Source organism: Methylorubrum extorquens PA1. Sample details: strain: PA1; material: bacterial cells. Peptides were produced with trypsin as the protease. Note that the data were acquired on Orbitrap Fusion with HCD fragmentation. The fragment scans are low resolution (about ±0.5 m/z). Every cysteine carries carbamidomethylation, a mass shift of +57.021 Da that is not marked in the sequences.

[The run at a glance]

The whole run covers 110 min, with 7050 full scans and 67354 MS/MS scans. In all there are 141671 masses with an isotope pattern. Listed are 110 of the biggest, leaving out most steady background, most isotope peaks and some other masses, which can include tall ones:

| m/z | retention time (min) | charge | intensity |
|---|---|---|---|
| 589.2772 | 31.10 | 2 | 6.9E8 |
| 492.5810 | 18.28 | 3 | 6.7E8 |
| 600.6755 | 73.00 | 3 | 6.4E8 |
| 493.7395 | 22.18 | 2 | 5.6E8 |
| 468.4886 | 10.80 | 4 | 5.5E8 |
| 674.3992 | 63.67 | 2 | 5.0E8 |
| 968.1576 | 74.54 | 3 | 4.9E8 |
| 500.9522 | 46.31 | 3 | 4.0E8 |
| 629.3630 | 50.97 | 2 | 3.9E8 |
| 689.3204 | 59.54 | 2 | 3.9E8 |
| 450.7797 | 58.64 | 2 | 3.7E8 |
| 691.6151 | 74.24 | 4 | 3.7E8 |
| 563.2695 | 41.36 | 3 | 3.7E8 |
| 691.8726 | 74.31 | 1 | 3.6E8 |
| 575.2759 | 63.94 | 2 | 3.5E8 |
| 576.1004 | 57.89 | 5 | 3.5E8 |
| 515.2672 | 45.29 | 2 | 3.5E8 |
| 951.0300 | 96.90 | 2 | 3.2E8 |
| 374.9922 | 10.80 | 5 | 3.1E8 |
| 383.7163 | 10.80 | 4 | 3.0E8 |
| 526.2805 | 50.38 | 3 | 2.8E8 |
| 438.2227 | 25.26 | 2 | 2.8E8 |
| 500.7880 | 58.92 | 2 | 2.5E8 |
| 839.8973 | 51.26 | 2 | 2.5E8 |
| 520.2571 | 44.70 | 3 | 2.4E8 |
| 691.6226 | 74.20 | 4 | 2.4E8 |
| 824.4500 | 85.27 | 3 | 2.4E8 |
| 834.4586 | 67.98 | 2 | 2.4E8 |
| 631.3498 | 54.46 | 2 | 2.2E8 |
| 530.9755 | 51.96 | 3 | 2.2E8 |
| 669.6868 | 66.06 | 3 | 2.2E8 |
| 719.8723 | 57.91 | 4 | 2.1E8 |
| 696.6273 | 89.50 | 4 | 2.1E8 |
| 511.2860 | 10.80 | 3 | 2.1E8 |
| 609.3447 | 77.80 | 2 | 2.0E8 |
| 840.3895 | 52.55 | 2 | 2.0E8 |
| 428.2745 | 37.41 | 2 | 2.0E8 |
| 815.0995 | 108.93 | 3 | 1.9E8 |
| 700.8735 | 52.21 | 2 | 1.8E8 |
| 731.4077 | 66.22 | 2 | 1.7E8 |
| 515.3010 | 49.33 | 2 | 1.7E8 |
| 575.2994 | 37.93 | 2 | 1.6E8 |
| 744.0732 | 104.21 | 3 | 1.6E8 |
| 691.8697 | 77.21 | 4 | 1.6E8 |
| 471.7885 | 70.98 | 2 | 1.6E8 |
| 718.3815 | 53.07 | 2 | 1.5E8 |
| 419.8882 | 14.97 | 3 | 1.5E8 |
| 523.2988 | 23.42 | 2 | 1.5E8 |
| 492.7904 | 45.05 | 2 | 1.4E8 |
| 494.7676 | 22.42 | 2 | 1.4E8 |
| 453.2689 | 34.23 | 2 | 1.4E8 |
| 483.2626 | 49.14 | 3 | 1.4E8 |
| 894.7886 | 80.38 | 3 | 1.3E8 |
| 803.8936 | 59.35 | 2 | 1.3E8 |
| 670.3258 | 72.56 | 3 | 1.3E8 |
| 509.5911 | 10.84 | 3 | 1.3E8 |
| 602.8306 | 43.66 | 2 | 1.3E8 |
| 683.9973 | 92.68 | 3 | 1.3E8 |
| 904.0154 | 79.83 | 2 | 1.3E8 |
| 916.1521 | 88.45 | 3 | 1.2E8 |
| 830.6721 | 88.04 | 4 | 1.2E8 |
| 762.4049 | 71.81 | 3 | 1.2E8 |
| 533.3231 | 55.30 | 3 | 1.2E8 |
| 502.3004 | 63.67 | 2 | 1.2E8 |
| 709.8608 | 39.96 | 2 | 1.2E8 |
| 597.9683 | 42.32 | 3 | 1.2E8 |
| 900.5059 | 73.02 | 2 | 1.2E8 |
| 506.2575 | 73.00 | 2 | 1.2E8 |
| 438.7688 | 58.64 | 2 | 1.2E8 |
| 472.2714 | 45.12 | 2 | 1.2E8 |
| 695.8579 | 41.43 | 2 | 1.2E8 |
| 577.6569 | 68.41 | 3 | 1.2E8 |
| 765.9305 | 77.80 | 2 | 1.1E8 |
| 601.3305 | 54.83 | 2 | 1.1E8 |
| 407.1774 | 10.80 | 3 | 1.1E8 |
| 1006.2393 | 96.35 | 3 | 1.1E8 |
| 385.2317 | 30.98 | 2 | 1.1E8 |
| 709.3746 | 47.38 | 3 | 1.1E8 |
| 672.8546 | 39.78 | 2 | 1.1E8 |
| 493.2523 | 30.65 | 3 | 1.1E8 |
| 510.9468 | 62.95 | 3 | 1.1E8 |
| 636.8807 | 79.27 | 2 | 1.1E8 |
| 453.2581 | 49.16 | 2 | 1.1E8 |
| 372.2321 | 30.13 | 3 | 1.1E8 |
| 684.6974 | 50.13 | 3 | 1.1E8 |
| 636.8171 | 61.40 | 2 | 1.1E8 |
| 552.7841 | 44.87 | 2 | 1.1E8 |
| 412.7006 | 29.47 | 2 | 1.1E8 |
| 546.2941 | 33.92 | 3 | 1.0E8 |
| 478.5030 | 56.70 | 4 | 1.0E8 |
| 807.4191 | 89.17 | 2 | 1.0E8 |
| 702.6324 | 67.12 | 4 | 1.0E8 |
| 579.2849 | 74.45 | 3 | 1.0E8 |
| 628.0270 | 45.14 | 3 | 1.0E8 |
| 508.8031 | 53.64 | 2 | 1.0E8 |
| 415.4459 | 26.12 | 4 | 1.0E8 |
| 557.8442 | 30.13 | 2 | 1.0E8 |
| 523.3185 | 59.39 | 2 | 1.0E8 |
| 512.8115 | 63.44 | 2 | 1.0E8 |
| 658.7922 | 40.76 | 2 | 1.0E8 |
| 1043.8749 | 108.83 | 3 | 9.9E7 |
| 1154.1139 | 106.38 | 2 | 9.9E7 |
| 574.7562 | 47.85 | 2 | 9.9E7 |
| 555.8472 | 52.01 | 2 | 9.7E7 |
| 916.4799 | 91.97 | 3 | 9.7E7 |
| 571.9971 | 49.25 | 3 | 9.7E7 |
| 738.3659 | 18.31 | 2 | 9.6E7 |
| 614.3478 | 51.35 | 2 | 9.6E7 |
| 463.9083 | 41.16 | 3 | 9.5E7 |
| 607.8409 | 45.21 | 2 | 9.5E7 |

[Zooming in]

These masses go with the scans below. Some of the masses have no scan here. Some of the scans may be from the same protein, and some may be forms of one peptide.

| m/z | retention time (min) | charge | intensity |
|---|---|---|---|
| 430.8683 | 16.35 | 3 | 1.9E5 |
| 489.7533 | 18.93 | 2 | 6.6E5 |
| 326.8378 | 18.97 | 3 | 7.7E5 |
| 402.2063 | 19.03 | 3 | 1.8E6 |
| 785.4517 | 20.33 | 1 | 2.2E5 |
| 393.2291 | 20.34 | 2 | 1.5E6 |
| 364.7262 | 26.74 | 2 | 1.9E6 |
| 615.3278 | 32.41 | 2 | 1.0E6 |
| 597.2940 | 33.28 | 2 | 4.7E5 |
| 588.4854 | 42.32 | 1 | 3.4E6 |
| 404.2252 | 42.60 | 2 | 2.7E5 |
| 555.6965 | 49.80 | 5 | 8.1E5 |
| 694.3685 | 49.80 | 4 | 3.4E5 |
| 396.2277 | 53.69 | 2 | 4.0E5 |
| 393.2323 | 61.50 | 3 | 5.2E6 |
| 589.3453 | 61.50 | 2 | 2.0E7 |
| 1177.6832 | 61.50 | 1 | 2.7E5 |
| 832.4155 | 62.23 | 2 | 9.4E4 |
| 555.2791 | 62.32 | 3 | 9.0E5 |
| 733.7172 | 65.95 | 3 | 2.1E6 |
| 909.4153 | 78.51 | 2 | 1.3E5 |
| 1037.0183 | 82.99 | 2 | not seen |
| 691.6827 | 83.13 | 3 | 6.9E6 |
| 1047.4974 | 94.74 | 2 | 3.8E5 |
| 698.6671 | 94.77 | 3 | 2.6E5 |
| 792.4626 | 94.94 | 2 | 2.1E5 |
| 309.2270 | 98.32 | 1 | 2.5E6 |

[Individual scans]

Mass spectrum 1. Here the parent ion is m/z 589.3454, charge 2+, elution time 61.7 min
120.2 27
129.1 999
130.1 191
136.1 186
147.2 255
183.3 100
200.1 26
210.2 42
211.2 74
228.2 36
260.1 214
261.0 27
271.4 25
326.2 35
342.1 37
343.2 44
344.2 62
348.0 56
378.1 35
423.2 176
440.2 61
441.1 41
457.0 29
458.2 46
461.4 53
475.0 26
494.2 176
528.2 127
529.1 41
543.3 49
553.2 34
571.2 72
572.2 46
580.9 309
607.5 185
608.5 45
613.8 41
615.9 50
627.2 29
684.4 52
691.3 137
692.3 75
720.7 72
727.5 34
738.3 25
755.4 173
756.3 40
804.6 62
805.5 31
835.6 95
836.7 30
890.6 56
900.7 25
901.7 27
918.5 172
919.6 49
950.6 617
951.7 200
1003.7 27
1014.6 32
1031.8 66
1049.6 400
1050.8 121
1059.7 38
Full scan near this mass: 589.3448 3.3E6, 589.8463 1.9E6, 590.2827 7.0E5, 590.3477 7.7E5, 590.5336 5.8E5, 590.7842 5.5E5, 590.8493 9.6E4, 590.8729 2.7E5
Plausible peptides:
1. KVDDIIAYLK (0.99)
From: C-type cytochrome (cycA, A0A1S1P5L5, Methylorubrum extorquens)
Marked peaks: 129.1: y1-H2O; 136.1: Imm-Y; 147.2: y1; 200.1: a2; 210.2: b2-H2O; 211.2: b2-NH3; 228.2: b2; 260.1: y2; 326.2: b3-NH3; 343.2: b3; 423.2: y3; 440.2: b4-H2O; 458.2: b4; 494.2: y4; 553.2: b5-H2O; 571.2: b5; 607.5: y5; 608.5: y5 M+1; 684.4: b6; 755.4: b7; 756.3: b7 M+1; 835.6: y7; 836.7: y7 M+1; 918.5: b8; 919.6: b8 M+1; 950.6: y8; 951.7: y8 M+1; 1014.6: b9-NH3; 1049.6: y9

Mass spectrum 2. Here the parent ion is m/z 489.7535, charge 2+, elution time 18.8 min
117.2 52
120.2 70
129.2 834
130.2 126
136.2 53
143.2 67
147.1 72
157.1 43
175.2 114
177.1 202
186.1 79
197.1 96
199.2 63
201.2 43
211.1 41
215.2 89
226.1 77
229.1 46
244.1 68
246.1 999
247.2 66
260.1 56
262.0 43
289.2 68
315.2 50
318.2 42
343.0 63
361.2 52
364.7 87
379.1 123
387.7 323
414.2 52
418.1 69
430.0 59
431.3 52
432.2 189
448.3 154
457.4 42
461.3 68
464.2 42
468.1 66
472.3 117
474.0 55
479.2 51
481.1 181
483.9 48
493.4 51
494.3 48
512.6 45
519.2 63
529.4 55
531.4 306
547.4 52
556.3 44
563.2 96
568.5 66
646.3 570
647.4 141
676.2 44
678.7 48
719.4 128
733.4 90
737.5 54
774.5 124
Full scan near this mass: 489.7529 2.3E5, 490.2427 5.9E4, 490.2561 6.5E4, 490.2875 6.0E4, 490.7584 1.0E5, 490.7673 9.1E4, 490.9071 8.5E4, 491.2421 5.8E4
Plausible peptides:
1. GFKDVADAR (0.99)
From: M3 family oligoendopeptidase (KEC54_15475, A0AAX3W9E2, Methylorubrum extorquens)
Marked peaks: 120.2: Imm-F; 157.1: y1-H2O; 175.2: y1; 177.1: a2; 246.1: y2; 361.2: y3; 387.7: y7++; 414.2: y4-H2O; 431.3: b4-NH3; 432.2: y4; 448.3: b4; 481.1: p-H2O++; 529.4: b5-H2O; 531.4: y5; 547.4: b5; 646.3: y6; 647.4: y6 M+1; 733.4: b7; 774.5: y7

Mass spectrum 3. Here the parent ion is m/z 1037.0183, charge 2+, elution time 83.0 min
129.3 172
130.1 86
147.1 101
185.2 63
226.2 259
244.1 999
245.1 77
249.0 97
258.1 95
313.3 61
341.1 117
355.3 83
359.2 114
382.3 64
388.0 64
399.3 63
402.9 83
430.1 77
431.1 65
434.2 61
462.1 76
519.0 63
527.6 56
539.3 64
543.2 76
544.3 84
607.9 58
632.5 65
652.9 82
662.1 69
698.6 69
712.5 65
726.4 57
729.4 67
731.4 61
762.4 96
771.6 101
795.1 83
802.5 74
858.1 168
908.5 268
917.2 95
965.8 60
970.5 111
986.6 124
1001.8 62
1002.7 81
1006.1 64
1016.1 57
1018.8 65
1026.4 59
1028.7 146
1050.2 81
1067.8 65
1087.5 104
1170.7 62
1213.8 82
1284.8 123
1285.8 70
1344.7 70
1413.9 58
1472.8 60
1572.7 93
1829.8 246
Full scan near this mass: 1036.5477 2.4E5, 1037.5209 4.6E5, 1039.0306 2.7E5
Plausible peptides:
1. SGLTWDEANLKEWLADPK (0.99)
From: C-type cytochrome (cycA, A0A1S1P5L5, Methylorubrum extorquens)
Marked peaks: 147.1: y1; 226.2: y2-H2O; 244.1: y2; 258.1: b3; 341.1: b4-H2O or y3-H2O; 359.2: y3 or b4; 430.1: y4; 543.2: y5; 632.5: a6; 698.6: y12-H2O++; 712.5: y6-NH3; 729.4: y6; 771.6: b7-H2O; 858.1: y14++ or b15++; 908.5: y15++; 986.6: y8; 1087.5: b10; 1213.8: y10; 1284.8: y11; 1285.8: y11 M+1; 1344.7: b12; 1413.9: y12; 1829.8: b16

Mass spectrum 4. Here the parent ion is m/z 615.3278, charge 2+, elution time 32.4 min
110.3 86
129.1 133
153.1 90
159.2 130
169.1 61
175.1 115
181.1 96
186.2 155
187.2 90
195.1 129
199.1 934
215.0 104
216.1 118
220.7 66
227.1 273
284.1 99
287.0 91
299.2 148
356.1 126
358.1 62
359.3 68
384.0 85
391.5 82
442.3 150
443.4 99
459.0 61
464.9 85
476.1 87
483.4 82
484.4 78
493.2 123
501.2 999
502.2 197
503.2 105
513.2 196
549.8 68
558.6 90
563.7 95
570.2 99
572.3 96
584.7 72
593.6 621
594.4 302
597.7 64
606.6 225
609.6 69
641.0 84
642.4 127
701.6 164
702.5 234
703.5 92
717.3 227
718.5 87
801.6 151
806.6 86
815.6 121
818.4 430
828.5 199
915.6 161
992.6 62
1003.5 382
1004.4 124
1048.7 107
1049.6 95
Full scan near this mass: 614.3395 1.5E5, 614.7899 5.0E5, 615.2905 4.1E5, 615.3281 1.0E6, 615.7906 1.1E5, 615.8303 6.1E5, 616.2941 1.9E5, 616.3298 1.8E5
Plausible peptides:
1. LLGQTTDPTQR (0.99)
From: M3 family oligoendopeptidase (KEC54_15475, A0AAX3W9E2, Methylorubrum extorquens)
Marked peaks: 175.1: y1; 199.1: a2; 227.1: b2; 284.1: b3; 359.3: y6++; 501.2: y4; 502.2: y4 M+1; 513.2: b5; 549.8: y10-H2O++; 606.6: p-H2O++; 717.3: y6; 718.5: y6 M+1; 818.4: y7; 1003.5: y9; 1004.4: y9 M+1

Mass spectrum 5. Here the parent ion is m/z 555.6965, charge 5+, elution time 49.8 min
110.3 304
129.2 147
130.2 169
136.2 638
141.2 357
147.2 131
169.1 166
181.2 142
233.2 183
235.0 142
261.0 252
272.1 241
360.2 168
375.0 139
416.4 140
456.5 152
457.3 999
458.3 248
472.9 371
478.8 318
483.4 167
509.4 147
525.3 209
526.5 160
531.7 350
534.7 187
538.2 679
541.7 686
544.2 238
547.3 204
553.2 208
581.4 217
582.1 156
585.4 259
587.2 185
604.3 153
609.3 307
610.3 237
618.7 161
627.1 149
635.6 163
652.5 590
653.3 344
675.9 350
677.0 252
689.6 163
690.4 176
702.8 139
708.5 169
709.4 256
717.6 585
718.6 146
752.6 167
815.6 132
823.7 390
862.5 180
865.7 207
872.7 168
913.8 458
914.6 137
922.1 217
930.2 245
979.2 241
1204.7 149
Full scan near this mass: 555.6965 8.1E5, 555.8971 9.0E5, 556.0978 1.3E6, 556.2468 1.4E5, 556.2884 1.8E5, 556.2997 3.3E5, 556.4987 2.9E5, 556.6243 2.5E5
Plausible peptides:
1. APGAFAHPTVPSAHPYVLVNYQGKPR (0.99)
From: M3 family oligoendopeptidase (KEC54_15475, A0AAX3W9E2, Methylorubrum extorquens)
Marked peaks: 110.3: Imm-H; 136.2: Imm-Y; 141.2: a2; 169.1: b2; 272.1: y2; 457.3: y4; 458.3: y4 M+1; 585.4: y5; 609.3: y16+++; 652.5: b7; 717.6: y12++; 862.5: y7; 913.8: y16++; 1204.7: b13

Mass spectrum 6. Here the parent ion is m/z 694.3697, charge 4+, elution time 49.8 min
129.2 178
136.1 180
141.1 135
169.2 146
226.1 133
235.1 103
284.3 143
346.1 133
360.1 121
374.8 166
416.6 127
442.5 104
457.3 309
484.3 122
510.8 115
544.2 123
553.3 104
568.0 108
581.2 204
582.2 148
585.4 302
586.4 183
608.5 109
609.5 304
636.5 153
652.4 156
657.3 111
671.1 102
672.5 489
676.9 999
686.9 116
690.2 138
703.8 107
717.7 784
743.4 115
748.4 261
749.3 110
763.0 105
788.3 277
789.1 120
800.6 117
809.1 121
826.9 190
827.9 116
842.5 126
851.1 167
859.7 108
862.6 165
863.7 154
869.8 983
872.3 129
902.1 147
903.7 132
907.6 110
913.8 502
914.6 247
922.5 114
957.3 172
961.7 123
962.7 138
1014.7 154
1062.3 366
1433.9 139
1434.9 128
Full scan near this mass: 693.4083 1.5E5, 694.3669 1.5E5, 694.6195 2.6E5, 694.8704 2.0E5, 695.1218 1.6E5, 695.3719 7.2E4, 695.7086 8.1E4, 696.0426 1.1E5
Same neutral mass as scan 5, in a different charge state and at about the same time. Recurring here: scan 5's b2, b7, y4, y5, y7, y12++, y16++ and y16+++.
Plausible peptides:
1. APGAFAHPTVPSAHPYVLVNYQGKPR (0.99)
From: M3 family oligoendopeptidase (KEC54_15475, A0AAX3W9E2, Methylorubrum extorquens)
Marked peaks: 136.1: Imm-Y; 141.1: a2; 169.2: b2; 226.1: b3; 374.8: y6++; 457.3: y4; 585.4: y5; 609.5: y16+++; 652.4: b7; 690.2: p-H2O++++; 717.7: y12++; 748.4: y6; 749.3: y6 M+1; 826.9: y22+++; 851.1: b17++; 862.6: y7; 869.8: y24+++; 902.1: y25+++; 907.6: b18++; 913.8: y16++; 957.3: b19++; 961.7: y8; 1062.3: y19++; 1433.9: y12; 1434.9: y12 M+1

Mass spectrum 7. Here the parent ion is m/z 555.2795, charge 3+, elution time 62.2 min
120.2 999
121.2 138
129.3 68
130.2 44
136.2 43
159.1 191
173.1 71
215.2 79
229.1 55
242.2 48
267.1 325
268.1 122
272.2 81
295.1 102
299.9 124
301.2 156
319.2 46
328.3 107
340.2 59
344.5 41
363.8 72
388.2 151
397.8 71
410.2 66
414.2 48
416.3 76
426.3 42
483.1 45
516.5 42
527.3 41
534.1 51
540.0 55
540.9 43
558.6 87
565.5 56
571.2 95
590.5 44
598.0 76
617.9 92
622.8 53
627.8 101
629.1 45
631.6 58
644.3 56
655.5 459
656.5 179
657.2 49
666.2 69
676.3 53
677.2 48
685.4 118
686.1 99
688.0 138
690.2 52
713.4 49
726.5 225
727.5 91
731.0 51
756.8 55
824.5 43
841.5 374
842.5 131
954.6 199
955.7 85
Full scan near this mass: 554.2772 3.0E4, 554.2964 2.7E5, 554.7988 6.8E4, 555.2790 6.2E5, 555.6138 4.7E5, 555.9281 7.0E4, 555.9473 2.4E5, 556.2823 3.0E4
Plausible peptides:
1. FFDGGWIDAPTRPGK (0.99)
From: M3 family oligoendopeptidase (KEC54_15475, A0AAX3W9E2, Methylorubrum extorquens)
Marked peaks: 120.2: Imm-F; 159.1: Imm-W; 267.1: a2; 295.1: b2; 301.2: y3; 328.3: y6++; 363.8: y7++; 410.2: b3; 558.6: y5; 571.2: y10++; 627.8: y12++; 655.5: y6; 656.5: y6 M+1; 685.4: y13++; 726.5: y7; 727.5: y7 M+1; 731.0: b13++; 824.5: y8-NH3; 841.5: y8; 842.5: y8 M+1; 954.6: y9; 955.7: y9 M+1

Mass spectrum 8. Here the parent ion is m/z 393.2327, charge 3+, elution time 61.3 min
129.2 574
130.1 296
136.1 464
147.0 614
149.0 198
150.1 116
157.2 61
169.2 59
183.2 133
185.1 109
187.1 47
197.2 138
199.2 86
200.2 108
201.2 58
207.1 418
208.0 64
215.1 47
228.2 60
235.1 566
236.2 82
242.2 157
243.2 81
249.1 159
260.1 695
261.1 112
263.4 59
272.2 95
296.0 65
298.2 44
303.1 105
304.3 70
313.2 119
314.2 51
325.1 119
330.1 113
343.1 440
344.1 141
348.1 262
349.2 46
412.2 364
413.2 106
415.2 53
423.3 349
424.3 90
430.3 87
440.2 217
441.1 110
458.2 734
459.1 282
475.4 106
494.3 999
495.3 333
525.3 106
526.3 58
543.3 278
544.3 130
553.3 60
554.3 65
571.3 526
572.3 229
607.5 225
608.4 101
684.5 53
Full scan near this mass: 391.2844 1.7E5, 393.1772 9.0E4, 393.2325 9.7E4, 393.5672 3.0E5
The same neutral mass as scan 1, at another charge and at about the same time. Shared peaks include scan 1's b4, b5, b6, y1, y2, y3, y4 and y5.
Plausible peptides:
1. KVDDIIAYLK (0.99)
From: C-type cytochrome (cycA, A0A1S1P5L5, Methylorubrum extorquens)
Marked peaks: 129.2: y1-H2O; 136.1: Imm-Y; 147.0: y1; 200.2: a2; 228.2: b2; 242.2: y2-H2O; 260.1: y2; 325.1: b3-H2O; 343.1: b3 or b6++; 423.3: y3; 424.3: y3 M+1; 440.2: b4-H2O; 458.2: b4; 459.1: b4 M+1; 494.3: y4; 495.3: y4 M+1; 525.3: y9++; 553.3: b5-H2O; 571.3: b5; 572.3: b5 M+1; 607.5: y5; 608.4: y5 M+1; 684.5: b6

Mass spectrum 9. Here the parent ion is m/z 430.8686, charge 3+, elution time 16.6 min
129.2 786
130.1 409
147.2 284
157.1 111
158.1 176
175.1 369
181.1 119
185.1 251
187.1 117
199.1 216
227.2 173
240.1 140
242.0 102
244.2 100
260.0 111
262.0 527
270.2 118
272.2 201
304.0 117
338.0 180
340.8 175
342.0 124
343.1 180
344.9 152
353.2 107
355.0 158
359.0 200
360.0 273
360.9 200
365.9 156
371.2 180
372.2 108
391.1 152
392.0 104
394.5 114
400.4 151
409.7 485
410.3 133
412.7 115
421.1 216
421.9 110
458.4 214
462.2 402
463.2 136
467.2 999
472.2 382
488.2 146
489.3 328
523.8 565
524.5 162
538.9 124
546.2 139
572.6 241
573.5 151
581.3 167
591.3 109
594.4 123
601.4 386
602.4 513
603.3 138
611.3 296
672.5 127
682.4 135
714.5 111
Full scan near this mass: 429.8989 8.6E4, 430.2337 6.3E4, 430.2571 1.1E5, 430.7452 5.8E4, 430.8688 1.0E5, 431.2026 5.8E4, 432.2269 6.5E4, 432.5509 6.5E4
Plausible peptides:
1. EDLDRAEAESR (0.99)
From: M3 family oligoendopeptidase (KEC54_15475, A0AAX3W9E2, Methylorubrum extorquens)
Marked peaks: 157.1: y1-H2O; 175.1: y1; 262.0: y2; 391.1: y3; 409.7: y7++; 462.2: y4; 463.2: y4 M+1; 467.2: y8++; 523.8: y9++; 581.3: y10++; 591.3: y5

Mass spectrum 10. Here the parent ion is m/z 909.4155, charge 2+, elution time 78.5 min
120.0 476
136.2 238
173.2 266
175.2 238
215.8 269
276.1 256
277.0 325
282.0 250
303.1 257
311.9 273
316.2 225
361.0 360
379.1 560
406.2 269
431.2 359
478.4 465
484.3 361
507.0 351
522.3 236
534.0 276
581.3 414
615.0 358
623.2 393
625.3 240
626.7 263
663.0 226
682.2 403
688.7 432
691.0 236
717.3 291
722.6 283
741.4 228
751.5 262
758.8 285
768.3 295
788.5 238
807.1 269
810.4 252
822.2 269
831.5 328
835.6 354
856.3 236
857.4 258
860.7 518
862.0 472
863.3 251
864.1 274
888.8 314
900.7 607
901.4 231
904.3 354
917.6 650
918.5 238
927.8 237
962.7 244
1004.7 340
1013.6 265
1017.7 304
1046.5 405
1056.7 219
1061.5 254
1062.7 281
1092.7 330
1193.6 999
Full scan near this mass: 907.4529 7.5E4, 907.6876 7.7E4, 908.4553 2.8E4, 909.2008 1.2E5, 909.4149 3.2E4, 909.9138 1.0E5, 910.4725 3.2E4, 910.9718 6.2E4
Plausible peptides:
1. CMSFVFEESGDQIIR (0.80)
From: non-specific serine/threonine protein kinase (TK0001_1349, A0A2N9AKQ6, Methylorubrum extorquens), if the peptide is right
Marked peaks: 120.0: Imm-F; 175.2: y1; 361.0: b3-H2O; 379.1: b3; 625.3: b5; 788.5: y7; 900.7: p-H2O++; 901.4: b7; 917.6: y8; 918.5: y8 M+1; 1046.5: y9; 1193.6: y10

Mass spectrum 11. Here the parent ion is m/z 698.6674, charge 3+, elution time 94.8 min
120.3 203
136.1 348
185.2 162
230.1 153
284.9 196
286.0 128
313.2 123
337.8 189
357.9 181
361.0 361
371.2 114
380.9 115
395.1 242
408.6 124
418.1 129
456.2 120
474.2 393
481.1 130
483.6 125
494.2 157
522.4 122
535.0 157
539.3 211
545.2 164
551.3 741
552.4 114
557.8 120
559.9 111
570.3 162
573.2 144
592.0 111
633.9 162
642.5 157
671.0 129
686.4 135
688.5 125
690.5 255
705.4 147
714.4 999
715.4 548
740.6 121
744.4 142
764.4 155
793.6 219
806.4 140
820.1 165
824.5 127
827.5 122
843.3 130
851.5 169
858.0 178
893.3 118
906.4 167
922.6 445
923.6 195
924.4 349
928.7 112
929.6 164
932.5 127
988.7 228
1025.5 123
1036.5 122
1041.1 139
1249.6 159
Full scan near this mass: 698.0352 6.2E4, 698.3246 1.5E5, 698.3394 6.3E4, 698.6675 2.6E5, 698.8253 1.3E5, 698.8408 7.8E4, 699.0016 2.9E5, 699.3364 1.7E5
Plausible peptides:
1. VTDQSFDMIETLYGVGYR (0.99)
From: Transcriptional regulatory protein ChvI (chvI, A0A1S1P5R7, Methylorubrum extorquens)
Marked peaks: 120.3: Imm-F; 136.1: Imm-Y; 357.9: y6++; 395.1: y3; 494.2: y4; 551.3: y5; 552.4: y5 M+1; 714.4: y6; 715.4: y6 M+1; 793.6: b7; 827.5: y7; 906.4: b8-H2O; 924.4: b8; 928.7: y8; 1249.6: b11-H2O

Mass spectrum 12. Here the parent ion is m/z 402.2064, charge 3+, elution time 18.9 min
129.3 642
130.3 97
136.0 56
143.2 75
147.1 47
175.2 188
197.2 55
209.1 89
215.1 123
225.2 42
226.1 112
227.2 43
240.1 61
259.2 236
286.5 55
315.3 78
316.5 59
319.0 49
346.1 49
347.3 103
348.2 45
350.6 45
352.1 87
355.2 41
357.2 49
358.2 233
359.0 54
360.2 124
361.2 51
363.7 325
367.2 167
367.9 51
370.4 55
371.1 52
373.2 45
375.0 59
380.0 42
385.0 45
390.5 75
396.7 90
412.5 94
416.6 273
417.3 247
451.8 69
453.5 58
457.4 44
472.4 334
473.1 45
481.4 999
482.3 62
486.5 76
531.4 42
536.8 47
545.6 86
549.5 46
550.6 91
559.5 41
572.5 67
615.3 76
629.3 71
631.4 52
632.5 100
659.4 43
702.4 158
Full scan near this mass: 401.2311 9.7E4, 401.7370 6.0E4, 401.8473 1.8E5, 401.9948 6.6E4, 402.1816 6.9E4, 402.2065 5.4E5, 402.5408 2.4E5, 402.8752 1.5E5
Plausible peptides:
1. DKEISDRWR (0.99)
From: M3 family oligoendopeptidase (KEC54_15475, A0AAX3W9E2, Methylorubrum extorquens)
Marked peaks: 175.2: y1; 226.1: b2-H2O; 259.2: y3++; 360.2: y5++; 373.2: b3; 472.4: y7-H2O++; 481.4: y7++; 486.5: b4; 545.6: y8++; 632.5: y4

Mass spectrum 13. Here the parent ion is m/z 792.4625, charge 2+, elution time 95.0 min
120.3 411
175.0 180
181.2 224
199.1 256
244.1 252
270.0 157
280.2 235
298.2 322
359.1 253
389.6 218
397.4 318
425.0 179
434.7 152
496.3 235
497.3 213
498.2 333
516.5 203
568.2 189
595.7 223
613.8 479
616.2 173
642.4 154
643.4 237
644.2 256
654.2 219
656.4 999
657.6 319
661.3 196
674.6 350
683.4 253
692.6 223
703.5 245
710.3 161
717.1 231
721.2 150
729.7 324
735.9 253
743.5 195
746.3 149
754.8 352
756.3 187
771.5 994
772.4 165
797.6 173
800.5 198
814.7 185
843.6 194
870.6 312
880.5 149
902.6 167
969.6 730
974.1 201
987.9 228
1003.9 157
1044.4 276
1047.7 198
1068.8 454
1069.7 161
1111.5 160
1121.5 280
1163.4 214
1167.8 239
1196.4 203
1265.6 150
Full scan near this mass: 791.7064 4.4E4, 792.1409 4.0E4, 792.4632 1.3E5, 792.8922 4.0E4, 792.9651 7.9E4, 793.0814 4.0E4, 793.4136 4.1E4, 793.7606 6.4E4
Plausible peptides:
1. FAPTVVVVDPLSALR (0.99)
From: non-specific serine/threonine protein kinase (TK0001_1349, A0A2N9AKQ6, Methylorubrum extorquens)
Marked peaks: 175.0: y1; 298.2: b3-H2O; 359.1: y3; 498.2: b5-H2O; 516.5: b5; 656.4: y6; 683.4: y13++; 771.5: y7; 772.4: y7 M+1; 870.6: y8; 969.6: y9; 1068.8: y10; 1069.7: y10 M+1; 1167.8: y11

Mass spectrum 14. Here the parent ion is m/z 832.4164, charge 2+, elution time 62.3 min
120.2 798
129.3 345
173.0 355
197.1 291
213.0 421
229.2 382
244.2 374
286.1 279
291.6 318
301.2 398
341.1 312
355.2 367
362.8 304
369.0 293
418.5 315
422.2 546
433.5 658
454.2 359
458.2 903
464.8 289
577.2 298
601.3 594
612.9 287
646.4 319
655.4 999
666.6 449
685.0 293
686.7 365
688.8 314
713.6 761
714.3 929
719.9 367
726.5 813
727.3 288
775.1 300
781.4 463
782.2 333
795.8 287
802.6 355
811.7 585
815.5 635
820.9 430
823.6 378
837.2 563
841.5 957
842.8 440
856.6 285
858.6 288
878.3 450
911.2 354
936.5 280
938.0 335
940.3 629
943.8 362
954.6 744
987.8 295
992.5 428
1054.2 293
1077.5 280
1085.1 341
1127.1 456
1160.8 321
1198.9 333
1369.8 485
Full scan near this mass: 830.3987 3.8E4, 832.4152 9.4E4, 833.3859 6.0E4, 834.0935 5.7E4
Same neutral mass as scan 7, in a different charge state and at about the same time. The peaks in common include that scan's y3, y6, y7, y8 and y9.
Plausible peptides:
1. FFDGGWIDAPTRPGK (0.90)
From: M3 family oligoendopeptidase (KEC54_15475, A0AAX3W9E2, Methylorubrum extorquens)
Marked peaks: 301.2: y3; 655.4: y6; 726.5: y7; 727.3: y7 M+1; 823.6: p-H2O++; 841.5: y8; 954.6: y9; 1369.8: y13

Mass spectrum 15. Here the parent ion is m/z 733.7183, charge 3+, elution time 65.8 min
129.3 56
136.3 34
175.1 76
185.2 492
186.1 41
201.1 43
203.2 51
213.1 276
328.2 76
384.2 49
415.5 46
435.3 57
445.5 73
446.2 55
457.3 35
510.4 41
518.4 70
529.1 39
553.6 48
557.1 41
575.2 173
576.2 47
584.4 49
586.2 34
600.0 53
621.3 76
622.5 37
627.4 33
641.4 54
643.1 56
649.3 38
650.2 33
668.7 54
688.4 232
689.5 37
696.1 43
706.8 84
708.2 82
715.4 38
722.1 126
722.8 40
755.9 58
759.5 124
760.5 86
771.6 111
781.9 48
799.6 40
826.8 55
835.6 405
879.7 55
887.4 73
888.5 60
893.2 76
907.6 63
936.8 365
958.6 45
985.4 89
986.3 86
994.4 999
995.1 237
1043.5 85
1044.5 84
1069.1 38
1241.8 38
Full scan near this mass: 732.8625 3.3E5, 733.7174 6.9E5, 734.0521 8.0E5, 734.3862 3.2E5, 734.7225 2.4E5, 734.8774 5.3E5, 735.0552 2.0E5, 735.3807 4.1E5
Plausible peptides:
1. LVDSDGAVRQEAAQALGETLR (0.99)
From: M3 family oligoendopeptidase (KEC54_15475, A0AAX3W9E2, Methylorubrum extorquens)
Marked peaks: 175.1: y1; 185.2: a2; 213.1: b2; 328.2: b3; 457.3: b9++; 518.4: y4; 575.2: y5; 576.2: y5 M+1; 621.3: b12++; 688.4: y6; 689.5: y6 M+1; 722.1: y13++; 759.5: y7; 771.6: y14++; 835.6: y16++; 887.4: y8; 893.2: y17++; 936.8: y18++; 958.6: y9; 985.4: y19-H2O++ or y19-NH3++; 994.4: y19++; 1043.5: y20++; 1241.8: b12

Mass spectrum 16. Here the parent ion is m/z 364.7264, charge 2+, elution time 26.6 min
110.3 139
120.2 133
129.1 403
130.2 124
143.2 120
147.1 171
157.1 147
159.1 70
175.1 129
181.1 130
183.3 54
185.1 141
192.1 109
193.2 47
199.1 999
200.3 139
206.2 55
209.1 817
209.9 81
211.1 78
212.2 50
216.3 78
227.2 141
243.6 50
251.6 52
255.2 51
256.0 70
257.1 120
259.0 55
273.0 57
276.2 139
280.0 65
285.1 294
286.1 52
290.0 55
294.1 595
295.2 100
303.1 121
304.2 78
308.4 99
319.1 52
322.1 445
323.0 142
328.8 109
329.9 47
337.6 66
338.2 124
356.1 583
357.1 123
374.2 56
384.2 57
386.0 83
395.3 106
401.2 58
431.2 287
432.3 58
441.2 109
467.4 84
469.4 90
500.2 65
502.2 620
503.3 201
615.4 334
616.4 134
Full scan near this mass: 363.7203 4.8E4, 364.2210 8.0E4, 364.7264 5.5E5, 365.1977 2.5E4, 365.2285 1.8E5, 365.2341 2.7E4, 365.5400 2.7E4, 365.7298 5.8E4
Plausible peptides: none found

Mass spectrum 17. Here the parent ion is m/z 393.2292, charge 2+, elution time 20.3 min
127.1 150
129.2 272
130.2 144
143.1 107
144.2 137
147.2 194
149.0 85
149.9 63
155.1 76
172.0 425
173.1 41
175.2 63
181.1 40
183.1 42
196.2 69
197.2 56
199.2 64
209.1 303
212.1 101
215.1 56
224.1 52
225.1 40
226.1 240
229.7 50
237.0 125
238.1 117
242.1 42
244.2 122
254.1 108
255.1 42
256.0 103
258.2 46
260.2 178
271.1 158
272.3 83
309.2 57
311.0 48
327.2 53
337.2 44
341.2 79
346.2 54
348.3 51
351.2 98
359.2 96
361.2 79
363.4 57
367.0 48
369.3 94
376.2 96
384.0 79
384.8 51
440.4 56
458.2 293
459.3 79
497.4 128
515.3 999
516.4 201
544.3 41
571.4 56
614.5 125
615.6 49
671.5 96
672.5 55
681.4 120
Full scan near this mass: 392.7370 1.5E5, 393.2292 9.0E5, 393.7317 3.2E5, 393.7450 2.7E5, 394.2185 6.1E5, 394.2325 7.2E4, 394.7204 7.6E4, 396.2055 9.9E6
Plausible peptides:
1. NGVGPTLK (0.99)
From: C-type cytochrome (cycA, A0A1S1P5L5, Methylorubrum extorquens)
Marked peaks: 129.2: y1-H2O; 144.2: a2; 147.2: y1; 155.1: b2-NH3; 172.0: b2; 254.1: b3-NH3; 258.2: y5++; 260.2: y2; 271.1: b3; 311.0: b4-NH3; 361.2: y3; 440.4: y4-H2O; 458.2: y4; 459.3: y4 M+1; 515.3: y5; 516.4: y5 M+1; 614.5: y6; 615.6: y6 M+1; 671.5: y7; 672.5: y7 M+1

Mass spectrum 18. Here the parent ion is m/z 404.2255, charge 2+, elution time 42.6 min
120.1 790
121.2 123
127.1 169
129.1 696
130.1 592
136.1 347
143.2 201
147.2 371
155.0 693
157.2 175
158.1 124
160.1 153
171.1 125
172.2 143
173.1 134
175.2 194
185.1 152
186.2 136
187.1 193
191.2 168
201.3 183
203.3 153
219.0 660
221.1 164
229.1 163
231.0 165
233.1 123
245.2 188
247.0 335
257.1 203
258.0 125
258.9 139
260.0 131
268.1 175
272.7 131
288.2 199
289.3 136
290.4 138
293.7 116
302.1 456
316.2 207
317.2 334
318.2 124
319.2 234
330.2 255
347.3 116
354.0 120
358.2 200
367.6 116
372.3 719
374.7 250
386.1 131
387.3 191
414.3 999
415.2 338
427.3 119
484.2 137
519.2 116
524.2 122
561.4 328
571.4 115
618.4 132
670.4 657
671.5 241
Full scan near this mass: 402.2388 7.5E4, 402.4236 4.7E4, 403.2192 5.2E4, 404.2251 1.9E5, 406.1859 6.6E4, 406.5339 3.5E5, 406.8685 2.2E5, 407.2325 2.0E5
Plausible peptides:
1. M(+15.99)VFPGIK (0.95)
From: C-type cytochrome (cycA, A0A1S1P5L5, Methylorubrum extorquens)
Marked peaks: 120.1: Imm-F; 129.1: y1-H2O; 147.2: y1; 219.0: a2; 229.1: b2-H2O; 247.0: b2; 317.2: y3; 414.3: y4; 415.2: y4 M+1; 561.4: y5

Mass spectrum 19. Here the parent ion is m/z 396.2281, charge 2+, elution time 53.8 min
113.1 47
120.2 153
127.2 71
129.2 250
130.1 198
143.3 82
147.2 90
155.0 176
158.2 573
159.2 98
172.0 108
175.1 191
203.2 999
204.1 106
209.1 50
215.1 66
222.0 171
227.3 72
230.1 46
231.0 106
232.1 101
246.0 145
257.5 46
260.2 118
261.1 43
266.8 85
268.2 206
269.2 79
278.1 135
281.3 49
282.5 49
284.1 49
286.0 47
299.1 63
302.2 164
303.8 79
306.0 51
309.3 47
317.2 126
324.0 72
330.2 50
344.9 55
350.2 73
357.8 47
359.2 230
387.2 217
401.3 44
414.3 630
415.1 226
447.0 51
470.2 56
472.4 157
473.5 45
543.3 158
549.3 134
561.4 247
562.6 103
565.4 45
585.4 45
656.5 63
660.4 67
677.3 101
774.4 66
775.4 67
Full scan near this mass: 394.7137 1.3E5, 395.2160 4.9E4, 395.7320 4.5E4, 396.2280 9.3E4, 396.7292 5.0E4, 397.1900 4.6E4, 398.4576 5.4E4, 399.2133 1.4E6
Relative to scan 18, the neutral mass is about 15.99 Da lighter. The peaks in common include scan 18's y1, y3, y4 and y5.
Plausible peptides:
1. MVFPGIK (0.99)
From: C-type cytochrome (cycA, A0A1S1P5L5, Methylorubrum extorquens)
Marked peaks: 120.2: Imm-F; 129.2: y1-H2O; 147.2: y1; 203.2: a2; 260.2: y2; 281.3: y5++; 317.2: y3; 350.2: a3; 387.2: p-H2O++; 414.3: y4; 415.1: y4 M+1; 561.4: y5; 562.6: y5 M+1; 660.4: y6

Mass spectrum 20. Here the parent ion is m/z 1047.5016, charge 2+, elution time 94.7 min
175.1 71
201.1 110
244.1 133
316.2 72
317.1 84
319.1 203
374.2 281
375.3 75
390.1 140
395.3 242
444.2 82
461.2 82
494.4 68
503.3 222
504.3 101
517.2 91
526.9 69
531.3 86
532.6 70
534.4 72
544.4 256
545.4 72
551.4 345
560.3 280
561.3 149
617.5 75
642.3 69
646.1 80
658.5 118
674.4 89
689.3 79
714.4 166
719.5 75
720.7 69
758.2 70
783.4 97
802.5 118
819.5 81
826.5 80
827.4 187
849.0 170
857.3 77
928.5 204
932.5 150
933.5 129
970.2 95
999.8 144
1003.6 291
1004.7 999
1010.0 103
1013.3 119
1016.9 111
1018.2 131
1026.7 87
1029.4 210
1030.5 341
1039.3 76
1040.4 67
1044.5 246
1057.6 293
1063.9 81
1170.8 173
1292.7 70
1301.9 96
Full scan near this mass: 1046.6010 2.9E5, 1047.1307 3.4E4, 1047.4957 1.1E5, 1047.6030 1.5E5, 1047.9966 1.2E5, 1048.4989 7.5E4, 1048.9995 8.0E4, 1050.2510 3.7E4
The same neutral mass as scan 11, at another charge and at about the same time. Shared peaks include that scan's y3, y4, y5, y6, y7 and y8.
Plausible peptides:
1. VTDQSFDMIETLYGVGYR (0.99)
From: Transcriptional regulatory protein ChvI (chvI, A0A1S1P5R7, Methylorubrum extorquens)
Marked peaks: 175.1: y1; 201.1: b2; 316.2: b3; 395.3: y3; 444.2: b4; 494.4: y4; 503.3: a5; 531.3: b5; 534.4: y5-NH3; 551.4: y5; 642.3: y11-H2O++; 714.4: y6; 827.4: y7; 928.5: y8; 1057.6: y9; 1170.8: y10

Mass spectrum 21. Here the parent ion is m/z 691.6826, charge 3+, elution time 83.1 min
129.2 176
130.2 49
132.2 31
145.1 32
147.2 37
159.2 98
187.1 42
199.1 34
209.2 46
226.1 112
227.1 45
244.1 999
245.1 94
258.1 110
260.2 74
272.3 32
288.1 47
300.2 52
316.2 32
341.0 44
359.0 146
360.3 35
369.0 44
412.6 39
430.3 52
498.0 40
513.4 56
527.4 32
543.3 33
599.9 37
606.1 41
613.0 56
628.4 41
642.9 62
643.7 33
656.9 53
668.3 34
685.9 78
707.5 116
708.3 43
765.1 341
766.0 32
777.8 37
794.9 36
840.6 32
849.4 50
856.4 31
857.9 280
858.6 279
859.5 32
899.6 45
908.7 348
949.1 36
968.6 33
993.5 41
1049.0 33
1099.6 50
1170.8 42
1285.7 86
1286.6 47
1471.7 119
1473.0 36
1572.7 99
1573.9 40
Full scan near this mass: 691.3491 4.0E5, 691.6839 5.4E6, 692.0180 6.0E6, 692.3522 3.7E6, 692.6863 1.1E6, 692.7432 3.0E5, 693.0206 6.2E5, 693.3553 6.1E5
Same neutral mass as scan 3, at another charge and at about the same time. The peaks in common include that scan's b3, y1, y2, y4, y5 and y15++.
Plausible peptides:
1. SGLTWDEANLKEWLADPK (0.99)
From: C-type cytochrome (cycA, A0A1S1P5L5, Methylorubrum extorquens)
Marked peaks: 145.1: b2; 147.2: y1; 159.2: Imm-W; 226.1: y2-H2O; 244.1: y2; 258.1: b3; 272.3: y5++; 359.0: y3 or b4; 430.3: y4; 543.3: y5; 642.9: y11++; 707.5: y12++; 765.1: y13++; 857.9: y14++ or b15++; 908.7: y15++; 968.6: y8-H2O; 993.5: y17++; 1099.6: y9

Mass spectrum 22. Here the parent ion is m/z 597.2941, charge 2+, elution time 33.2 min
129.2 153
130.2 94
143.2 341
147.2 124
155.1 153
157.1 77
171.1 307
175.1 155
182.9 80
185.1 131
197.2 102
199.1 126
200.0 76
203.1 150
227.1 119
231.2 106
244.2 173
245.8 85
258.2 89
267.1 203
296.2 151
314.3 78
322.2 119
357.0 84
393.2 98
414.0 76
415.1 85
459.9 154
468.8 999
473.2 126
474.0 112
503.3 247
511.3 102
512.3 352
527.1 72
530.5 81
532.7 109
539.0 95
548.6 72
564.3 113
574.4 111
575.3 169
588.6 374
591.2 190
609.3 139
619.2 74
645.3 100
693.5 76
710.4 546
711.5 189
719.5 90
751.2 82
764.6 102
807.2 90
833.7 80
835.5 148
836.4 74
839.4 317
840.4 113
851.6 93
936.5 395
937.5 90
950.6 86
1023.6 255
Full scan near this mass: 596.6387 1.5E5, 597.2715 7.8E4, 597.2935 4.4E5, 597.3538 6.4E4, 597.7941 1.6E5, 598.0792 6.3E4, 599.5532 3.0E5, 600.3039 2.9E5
Plausible peptides:
1. AVSPETSEAFR (0.99)
From: FAD-dependent oxidoreductase (KEC54_04900, A0AAX3WH97, Methylorubrum extorquens)
Marked peaks: 143.2: a2; 157.1: y1-H2O; 171.1: b2; 175.1: y1; 258.2: b3; 322.2: y2; 393.2: y3; 468.8: y8++; 512.3: y9++; 588.6: p-H2O++; 609.3: y5; 693.5: y6-NH3; 710.4: y6; 711.5: y6 M+1; 839.4: y7; 840.4: y7 M+1; 936.5: y8; 937.5: y8 M+1; 1023.6: y9

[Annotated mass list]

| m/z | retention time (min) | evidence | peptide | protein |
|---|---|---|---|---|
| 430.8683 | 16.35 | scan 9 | EDLDRAEAESR | M3 family oligoendopeptidase (A0AAX3W9E2) |
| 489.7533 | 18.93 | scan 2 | GFKDVADAR | M3 family oligoendopeptidase (A0AAX3W9E2) |
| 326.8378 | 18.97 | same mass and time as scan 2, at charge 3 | GFKDVADAR | M3 family oligoendopeptidase (A0AAX3W9E2) |
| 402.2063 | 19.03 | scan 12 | DKEISDRWR | M3 family oligoendopeptidase (A0AAX3W9E2) |
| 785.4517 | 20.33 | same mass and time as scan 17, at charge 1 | NGVGPTLK | cycA |
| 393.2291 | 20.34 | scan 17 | NGVGPTLK | cycA |
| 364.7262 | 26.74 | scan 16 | unknown | - |
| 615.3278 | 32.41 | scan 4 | LLGQTTDPTQR | M3 family oligoendopeptidase (A0AAX3W9E2) |
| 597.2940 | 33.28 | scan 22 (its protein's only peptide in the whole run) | AVSPETSEAFR | FAD-dependent oxidoreductase (A0AAX3WH97) (rests on one peptide) |
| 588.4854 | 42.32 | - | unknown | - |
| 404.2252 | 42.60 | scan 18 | M(+15.99)VFPGIK | cycA |
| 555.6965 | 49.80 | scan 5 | APGAFAHPTVPSAHPYVLVNYQGKPR | M3 family oligoendopeptidase (A0AAX3W9E2) |
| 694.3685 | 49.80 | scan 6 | APGAFAHPTVPSAHPYVLVNYQGKPR | M3 family oligoendopeptidase (A0AAX3W9E2) |
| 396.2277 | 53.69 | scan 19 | MVFPGIK | cycA |
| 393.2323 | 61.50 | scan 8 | KVDDIIAYLK | cycA |
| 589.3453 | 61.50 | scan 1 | KVDDIIAYLK | cycA |
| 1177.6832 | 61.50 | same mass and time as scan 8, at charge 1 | KVDDIIAYLK | cycA |
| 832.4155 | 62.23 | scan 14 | FFDGGWIDAPTRPGK | M3 family oligoendopeptidase (A0AAX3W9E2) |
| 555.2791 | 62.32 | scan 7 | FFDGGWIDAPTRPGK | M3 family oligoendopeptidase (A0AAX3W9E2) |
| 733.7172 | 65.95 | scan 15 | LVDSDGAVRQEAAQALGETLR | M3 family oligoendopeptidase (A0AAX3W9E2) |
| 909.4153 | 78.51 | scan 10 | CMSFVFEESGDQIIR (uncertain) | non-specific serine/threonine protein kinase (A0A2N9AKQ6), if the peptide is right |
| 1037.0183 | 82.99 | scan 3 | SGLTWDEANLKEWLADPK | cycA |
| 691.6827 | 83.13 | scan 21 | SGLTWDEANLKEWLADPK | cycA |
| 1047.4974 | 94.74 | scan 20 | VTDQSFDMIETLYGVGYR | chvI |
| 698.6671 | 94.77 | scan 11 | VTDQSFDMIETLYGVGYR | chvI |
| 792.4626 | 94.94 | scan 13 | FAPTVVVVDPLSALR | non-specific serine/threonine protein kinase (A0A2N9AKQ6) |
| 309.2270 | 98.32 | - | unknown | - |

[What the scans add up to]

- Scans 1, 3, 8, 17, 18, 19 and 21: 4 peptides of C-type cytochrome (cycA, A0A1S1P5L5, Methylorubrum extorquens). These scans cover residues 43-50, 73-90, 98-104 and 108-117 of its 120 residues.
- Scans 2, 4, 5, 6, 7, 9, 12, 14 and 15: 7 peptides of M3 family oligoendopeptidase (KEC54_15475, A0AAX3W9E2, Methylorubrum extorquens). These scans cover residues 55-65, 230-250, 266-283, 369-409 and 457-467 of its 625 residues.